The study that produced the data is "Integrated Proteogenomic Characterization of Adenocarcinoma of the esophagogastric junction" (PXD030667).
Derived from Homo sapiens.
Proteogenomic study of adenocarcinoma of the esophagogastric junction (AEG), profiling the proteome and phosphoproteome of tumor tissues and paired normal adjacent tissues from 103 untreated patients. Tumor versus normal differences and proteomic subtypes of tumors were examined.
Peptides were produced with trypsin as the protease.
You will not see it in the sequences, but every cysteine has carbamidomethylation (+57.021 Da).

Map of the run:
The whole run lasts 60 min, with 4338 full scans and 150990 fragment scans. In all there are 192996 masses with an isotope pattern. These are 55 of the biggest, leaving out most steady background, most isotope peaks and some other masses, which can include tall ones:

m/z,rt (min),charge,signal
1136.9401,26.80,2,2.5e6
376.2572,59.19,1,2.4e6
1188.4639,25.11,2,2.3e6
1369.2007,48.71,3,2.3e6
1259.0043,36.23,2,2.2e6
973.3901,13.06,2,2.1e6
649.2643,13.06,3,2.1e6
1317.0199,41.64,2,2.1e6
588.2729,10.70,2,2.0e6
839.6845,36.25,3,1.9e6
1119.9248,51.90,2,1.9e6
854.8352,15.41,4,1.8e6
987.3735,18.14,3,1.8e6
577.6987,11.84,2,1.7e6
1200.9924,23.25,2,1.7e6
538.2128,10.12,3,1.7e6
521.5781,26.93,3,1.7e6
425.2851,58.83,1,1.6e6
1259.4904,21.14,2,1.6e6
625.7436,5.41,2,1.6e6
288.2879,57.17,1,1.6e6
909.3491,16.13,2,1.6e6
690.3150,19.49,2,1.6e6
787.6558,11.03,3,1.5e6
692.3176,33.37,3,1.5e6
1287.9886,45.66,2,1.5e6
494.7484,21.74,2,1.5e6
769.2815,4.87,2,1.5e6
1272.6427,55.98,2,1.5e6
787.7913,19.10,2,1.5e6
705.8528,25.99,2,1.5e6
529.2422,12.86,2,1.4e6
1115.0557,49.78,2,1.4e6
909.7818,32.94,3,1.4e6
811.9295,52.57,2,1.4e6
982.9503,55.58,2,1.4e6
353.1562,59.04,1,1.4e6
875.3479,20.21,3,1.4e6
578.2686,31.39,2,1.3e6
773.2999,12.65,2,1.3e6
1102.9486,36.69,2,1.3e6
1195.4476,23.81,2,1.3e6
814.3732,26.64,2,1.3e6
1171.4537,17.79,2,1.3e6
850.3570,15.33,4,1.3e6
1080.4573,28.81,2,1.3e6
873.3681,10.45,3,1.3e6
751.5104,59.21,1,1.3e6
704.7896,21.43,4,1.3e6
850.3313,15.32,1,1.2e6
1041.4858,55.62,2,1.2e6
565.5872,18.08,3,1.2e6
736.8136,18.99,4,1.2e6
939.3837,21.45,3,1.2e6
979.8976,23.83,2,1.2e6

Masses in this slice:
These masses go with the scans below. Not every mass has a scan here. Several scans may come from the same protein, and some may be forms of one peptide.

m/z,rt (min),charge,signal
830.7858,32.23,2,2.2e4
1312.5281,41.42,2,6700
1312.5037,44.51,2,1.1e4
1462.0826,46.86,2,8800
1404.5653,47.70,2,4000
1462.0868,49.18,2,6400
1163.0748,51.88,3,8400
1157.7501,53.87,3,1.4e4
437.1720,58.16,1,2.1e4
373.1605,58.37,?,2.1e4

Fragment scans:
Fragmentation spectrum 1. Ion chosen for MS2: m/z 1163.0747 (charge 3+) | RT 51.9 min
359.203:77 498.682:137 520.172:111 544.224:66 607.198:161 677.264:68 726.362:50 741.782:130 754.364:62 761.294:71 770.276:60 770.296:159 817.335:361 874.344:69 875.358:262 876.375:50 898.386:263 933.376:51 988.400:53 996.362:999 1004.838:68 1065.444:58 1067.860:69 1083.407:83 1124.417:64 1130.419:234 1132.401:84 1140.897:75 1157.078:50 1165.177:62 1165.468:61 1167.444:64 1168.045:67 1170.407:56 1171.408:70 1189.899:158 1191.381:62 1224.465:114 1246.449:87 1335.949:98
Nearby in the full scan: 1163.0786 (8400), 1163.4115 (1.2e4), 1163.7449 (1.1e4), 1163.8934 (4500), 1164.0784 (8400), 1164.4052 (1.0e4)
Explained peaks:
- 359.203: y3
- 498.682: y8++
- 520.172: b4
- 607.198: b5
- 677.264: y11++
- 741.782: y12++
- 761.294: y13-H2O++
- 770.296: y13++
- 817.335: b7
- 875.358: y15++
- 898.386: y8-H3PO4
- 988.400: b10
- 996.362: y8
- 1083.407: y19++
- 1130.419: parent-H3PO4+++
- 1157.078: parent-H2O+++
- 1224.465: y10
- 1335.949: y24++
Sequences that fit: {"M(ox)QEDSPLGGGS(ph)S(ph)GEDDPLGEEDLPS(ph)EEDSPR": "about even", "M(ox)QEDSPLGGGS(ph)S(ph)GEDDPLGEEDLPSEEDS(ph)PR": "about even"}
Source protein: Carbonic anhydrase 9 (CA9, Q16790)

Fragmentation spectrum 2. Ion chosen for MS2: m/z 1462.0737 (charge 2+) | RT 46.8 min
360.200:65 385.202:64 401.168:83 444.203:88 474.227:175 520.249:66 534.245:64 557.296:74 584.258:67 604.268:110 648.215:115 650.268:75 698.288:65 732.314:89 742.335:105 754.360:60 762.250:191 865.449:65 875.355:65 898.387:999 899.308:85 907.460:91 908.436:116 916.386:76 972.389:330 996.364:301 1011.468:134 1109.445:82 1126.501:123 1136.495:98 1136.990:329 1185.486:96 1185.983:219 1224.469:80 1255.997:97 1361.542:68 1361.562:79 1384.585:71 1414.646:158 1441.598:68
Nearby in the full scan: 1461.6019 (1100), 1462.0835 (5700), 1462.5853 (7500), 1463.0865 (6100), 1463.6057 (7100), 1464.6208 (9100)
Explained peaks:
- 474.227: y4
- 584.258: b7
- 732.314: y6
- 875.355: y15++
- 898.387: y8-H3PO4
- 899.308: y7
- 996.364: y8
- 1011.468: y9-H3PO4
- 1109.445: y9
- 1126.501: y10-H3PO4
- 1224.469: y10
- 1255.997: y24++
- 1384.585: b15
- 1441.598: b16
Sequences that fit: {"DSPLGGGSSGEDDPLGEEDLPS(ph)EEDSPR": "highly likely"}
Source protein: Carbonic anhydrase 9 (CA9, Q16790)

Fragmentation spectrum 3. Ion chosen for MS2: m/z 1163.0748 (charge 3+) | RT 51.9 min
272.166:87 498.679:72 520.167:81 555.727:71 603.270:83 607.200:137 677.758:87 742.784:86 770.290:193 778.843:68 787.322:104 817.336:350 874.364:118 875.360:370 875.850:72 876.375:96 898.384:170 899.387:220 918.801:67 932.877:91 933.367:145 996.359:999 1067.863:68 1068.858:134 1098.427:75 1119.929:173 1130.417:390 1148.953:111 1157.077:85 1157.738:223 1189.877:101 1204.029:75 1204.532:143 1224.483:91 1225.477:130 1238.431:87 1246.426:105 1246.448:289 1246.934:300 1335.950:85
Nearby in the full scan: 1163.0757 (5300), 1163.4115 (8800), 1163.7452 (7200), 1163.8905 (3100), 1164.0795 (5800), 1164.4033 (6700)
Explained peaks:
- 498.679: y8++
- 520.167: b4
- 603.270: y5
- 607.200: b5
- 770.290: y13++
- 817.336: b7
- 874.364: b8
- 875.360: y15++
- 898.384: y8-H3PO4
- 932.877: y16++
- 996.359: y8
- 1130.417: parent-H3PO4+++
- 1157.077: parent-H2O+++
- 1224.483: y10
- 1225.477: y10 13C
- 1335.950: y24++
Sequences that fit: {"M(ox)QEDSPLGGGS(ph)S(ph)GEDDPLGEEDLPS(ph)EEDSPR": "about even", "M(ox)QEDSPLGGGS(ph)S(ph)GEDDPLGEEDLPSEEDS(ph)PR": "about even"}
Source protein: Carbonic anhydrase 9 (CA9, Q16790)

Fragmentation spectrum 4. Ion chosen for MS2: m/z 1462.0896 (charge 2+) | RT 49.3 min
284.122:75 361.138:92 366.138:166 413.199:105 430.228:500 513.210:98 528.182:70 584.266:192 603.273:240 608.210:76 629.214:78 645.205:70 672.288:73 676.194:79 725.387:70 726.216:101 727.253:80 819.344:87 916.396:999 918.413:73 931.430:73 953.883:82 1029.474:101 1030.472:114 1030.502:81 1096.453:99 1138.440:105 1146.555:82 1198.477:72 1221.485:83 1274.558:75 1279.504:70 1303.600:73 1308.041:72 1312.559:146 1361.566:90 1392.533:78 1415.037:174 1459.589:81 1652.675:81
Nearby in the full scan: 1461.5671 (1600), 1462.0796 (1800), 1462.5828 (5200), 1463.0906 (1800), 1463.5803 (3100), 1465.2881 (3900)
Explained peaks:
- 413.199: b4
- 584.266: b7
- 603.273: y5
- 819.344: y7
- 916.396: y8
- 1029.474: y9
- 1030.472: y9 13C
Sequences that fit: {"DSPLGGGSS(ph)GEDDPLGEEDLPSEEDSPR": "less likely", "DSPLGGGS(ph)SGEDDPLGEEDLPSEEDSPR": "less likely"}
Source protein: Carbonic anhydrase 9 (CA9, Q16790), if the peptide is right

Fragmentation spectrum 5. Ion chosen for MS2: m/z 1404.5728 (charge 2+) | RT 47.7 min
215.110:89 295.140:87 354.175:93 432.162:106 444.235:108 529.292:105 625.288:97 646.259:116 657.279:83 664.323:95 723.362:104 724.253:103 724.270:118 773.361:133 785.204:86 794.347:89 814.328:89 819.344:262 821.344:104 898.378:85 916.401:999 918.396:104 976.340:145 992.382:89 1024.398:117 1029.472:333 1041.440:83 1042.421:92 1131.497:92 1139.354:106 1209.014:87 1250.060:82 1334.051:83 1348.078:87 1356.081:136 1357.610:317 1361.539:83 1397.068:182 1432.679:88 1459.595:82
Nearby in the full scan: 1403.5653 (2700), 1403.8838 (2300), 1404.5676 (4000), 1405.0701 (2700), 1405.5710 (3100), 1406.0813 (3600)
Explained peaks:
- 625.288: b8-H3PO4
- 819.344: y7
- 898.378: y8-H2O
- 916.401: y8
- 1029.472: y9
- 1459.595: y13
Sequences that fit: {"S(ph)PLGGGSSGEDDPLGEEDLPSEEDSPR": "about even", "SPLGGGS(ph)SGEDDPLGEEDLPSEEDSPR": "less likely", "SPLGGGSS(ph)GEDDPLGEEDLPSEEDSPR": "less likely"}
Source protein: Carbonic anhydrase 9 (CA9, Q16790), if the peptide is right

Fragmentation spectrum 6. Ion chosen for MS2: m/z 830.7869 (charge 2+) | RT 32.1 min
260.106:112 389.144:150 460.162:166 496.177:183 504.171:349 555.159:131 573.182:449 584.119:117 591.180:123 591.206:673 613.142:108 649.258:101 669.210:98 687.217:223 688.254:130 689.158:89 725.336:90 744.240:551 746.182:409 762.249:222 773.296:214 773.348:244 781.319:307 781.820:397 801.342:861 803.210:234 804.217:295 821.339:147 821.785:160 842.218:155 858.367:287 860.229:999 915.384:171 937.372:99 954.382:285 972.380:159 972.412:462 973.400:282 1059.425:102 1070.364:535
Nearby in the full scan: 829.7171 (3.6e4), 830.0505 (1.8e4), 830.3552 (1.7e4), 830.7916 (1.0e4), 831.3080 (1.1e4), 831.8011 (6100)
Explained peaks:
- 260.106: b2
- 389.144: b3
- 460.162: int(QEDS)
- 504.171: b4
- 584.119: y5-H2O
- 591.180: y6-H3PO4
- 591.206: b5
- 688.254: b6
- 689.158: y6
- 746.182: y7
- 762.249: y9-H3PO4
- 773.348: a7
- 801.342: b7
- 803.210: y8
- 821.785: parent-H2O++
- 842.218: y9-H2O
- 858.367: b8
- 860.229: y9
- 915.384: b9
- 954.382: b10-H2O
- 972.380: y11-H3PO4
- 972.412: b10
- 1059.425: b11
- 1070.364: y11
Sequences that fit: {"MQEDSPLGGGSS(ph)GEDD": "highly likely", "MQEDSPLGGGS(ph)SGEDD": "less likely"}
Source protein: Carbonic anhydrase 9 (CA9, Q16790)

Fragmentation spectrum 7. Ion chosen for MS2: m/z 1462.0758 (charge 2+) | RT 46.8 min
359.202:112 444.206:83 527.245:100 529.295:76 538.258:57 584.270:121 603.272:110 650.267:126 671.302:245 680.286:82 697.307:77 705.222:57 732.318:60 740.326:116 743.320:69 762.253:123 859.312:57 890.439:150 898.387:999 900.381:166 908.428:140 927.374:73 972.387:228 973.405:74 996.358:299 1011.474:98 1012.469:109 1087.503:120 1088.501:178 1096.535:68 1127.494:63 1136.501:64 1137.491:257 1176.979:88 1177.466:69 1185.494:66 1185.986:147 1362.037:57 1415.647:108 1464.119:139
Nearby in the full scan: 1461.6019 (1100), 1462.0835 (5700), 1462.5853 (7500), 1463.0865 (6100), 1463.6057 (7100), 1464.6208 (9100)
The same precursor as scan 2 and at about the same time. The peaks in common include scan 2's b7, y6 and y8.
Explained peaks:
- 359.202: y3
- 527.245: b6
- 584.270: b7
- 603.272: y5
- 671.302: b8
- 732.318: y6
- 740.326: b9-H2O
- 898.387: y8-H3PO4
- 996.358: y8
- 1011.474: y9-H3PO4
- 1012.469: y9-H3PO4 13C
Sequences that fit: {"DSPLGGGSSGEDDPLGEEDLPS(ph)EEDSPR": "highly likely"}
Source protein: Carbonic anhydrase 9 (CA9, Q16790)

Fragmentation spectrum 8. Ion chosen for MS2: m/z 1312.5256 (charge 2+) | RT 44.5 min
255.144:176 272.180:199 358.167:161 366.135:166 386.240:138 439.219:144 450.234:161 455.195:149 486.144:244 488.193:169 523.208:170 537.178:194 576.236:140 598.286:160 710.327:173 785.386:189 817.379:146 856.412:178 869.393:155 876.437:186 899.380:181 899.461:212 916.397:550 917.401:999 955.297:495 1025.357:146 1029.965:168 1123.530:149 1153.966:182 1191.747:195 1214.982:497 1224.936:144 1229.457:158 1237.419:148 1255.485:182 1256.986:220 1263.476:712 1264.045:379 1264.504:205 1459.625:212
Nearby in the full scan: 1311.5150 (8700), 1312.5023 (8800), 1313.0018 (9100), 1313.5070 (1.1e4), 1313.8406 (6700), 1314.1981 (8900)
Explained peaks:
- 255.144: y2-NH3
- 899.380: y8-NH3
- 916.397: y8
- 955.297: b10
- 1459.625: y13
Sequences that fit: {"LGGGS(ph)SGEDDPLGEEDLPSEEDSPR": "less likely", "LGGGSS(ph)GEDDPLGEEDLPSEEDSPR": "less likely"}
Source protein: Carbonic anhydrase 9 (CA9, Q16790), if the peptide is right

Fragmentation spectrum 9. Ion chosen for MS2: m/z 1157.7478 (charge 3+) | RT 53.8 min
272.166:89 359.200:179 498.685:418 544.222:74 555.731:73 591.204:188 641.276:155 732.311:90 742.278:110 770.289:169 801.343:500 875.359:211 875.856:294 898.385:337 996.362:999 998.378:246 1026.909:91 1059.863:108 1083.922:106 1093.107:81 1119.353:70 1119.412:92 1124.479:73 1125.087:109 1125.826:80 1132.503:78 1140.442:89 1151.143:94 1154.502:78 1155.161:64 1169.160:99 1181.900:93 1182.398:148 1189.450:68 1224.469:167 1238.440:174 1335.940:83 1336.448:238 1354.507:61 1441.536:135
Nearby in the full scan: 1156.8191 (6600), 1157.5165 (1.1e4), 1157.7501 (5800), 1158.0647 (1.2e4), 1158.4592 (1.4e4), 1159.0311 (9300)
Against scan 7, the neutral mass is about 548.08 Da heavier. The peaks in common include that scan's y3, y6 and y8.
Explained peaks:
- 272.166: y2
- 359.200: y3
- 498.685: y8++
- 591.204: b5
- 641.276: int(PLGEED)
- 732.311: y6
- 770.289: y13++
- 801.343: b7
- 875.359: y15++
- 875.856: y15++ 13C
- 898.385: y8-H3PO4
- 996.362: y8
- 1125.087: parent-H3PO4+++
- 1224.469: y10
- 1335.940: y24++
- 1336.448: y24++ 13C
Sequences that fit: {"MQEDSPLGGGS(ph)S(ph)GEDDPLGEEDLPS(ph)EEDSPR": "more likely than not", "MQEDS(ph)PLGGGS(ph)SGEDDPLGEEDLPS(ph)EEDSPR": "less likely", "MQEDS(ph)PLGGGSS(ph)GEDDPLGEEDLPS(ph)EEDSPR": "less likely"}
Source protein: Carbonic anhydrase 9 (CA9, Q16790), if the peptide is right

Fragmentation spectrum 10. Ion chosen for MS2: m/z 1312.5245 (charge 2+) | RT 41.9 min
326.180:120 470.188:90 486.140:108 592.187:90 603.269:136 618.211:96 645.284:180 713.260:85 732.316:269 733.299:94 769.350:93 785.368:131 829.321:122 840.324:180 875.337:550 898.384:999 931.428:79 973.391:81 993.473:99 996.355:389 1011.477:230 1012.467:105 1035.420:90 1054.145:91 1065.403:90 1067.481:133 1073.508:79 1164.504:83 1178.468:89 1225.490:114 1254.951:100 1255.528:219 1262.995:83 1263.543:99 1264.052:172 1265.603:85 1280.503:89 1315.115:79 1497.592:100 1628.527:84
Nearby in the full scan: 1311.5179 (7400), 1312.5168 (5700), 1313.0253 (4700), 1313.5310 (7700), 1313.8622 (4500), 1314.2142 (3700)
Explained peaks:
- 603.269: y5
- 645.284: b8
- 732.316: y6
- 875.337: b10
- 898.384: y8-H3PO4
- 1011.477: y9-H3PO4
- 1263.543: parent-H3PO4++
- 1264.052: parent-H3PO4++ 13C
- 1497.592: b16-H2O
Sequences that fit: {"LGGGSSGEDDPLGEEDLPS(ph)EEDSPR": "more likely than not", "LGGGSSGEDDPLGEEDLPSEEDS(ph)PR": "less likely"}
Source protein: Carbonic anhydrase 9 (CA9, Q16790)

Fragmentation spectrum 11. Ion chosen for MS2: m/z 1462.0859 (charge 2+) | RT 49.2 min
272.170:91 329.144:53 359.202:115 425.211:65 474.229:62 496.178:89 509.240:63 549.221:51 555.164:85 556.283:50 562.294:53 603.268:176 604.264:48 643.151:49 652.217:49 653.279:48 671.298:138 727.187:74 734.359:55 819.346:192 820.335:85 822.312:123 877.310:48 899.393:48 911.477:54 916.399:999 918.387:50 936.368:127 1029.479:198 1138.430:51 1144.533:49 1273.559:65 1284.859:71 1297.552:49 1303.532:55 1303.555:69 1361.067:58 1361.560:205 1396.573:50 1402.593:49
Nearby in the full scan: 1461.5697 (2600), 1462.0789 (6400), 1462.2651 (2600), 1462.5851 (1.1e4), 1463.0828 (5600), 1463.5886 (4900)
Explained peaks:
- 272.170: y2
- 359.202: y3
- 474.229: y4
- 509.240: b6-H3PO4
- 603.268: y5
- 653.279: b8-H3PO4
- 819.346: y7
- 877.310: b10-H2O
- 916.399: y8
- 1029.479: y9
- 1273.559: y11
- 1402.593: y12
Sequences that fit: {"DS(ph)PLGGGSSGEDDPLGEEDLPSEEDSPR": "about even", "DSPLGGGSS(ph)GEDDPLGEEDLPSEEDSPR": "less likely", "DSPLGGGS(ph)SGEDDPLGEEDLPSEEDSPR": "less likely"}
Source protein: Carbonic anhydrase 9 (CA9, Q16790)

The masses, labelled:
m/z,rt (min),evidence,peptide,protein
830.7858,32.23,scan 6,MQEDSPLGGGSS(ph)GEDD (site uncertain),CA9
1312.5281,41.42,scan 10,LGGGSSGEDDPLGEEDLPS(ph)EEDSPR (site uncertain),CA9
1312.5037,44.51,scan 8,LGGGS(ph)SGEDDPLGEEDLPSEEDSPR (only a guess),"CA9, if the peptide is right"
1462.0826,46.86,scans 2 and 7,DSPLGGGSSGEDDPLGEEDLPS(ph)EEDSPR,CA9
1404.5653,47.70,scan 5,S(ph)PLGGGSSGEDDPLGEEDLPSEEDSPR (only a guess),"CA9, if the peptide is right"
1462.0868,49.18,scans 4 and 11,DS(ph)PLGGGSSGEDDPLGEEDLPSEEDSPR (site uncertain),CA9
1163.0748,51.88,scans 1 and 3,M(ox)QEDSPLGGGS(ph)S(ph)GEDDPLGEEDLPS(ph)EEDSPR (site uncertain),CA9
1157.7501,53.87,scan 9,MQEDSPLGGGS(ph)S(ph)GEDDPLGEEDLPS(ph)EEDSPR (uncertain),"CA9, if the peptide is right"
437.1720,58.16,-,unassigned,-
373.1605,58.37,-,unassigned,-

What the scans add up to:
- Scans 1, 2, 3, 6, 7, 10 and 11: 4 peptides of Carbonic anhydrase 9 (CA9, Q16790). These scans cover residues 43-73 of its 459 residues. Scans 4, 5, 8 and 9 may belong here too.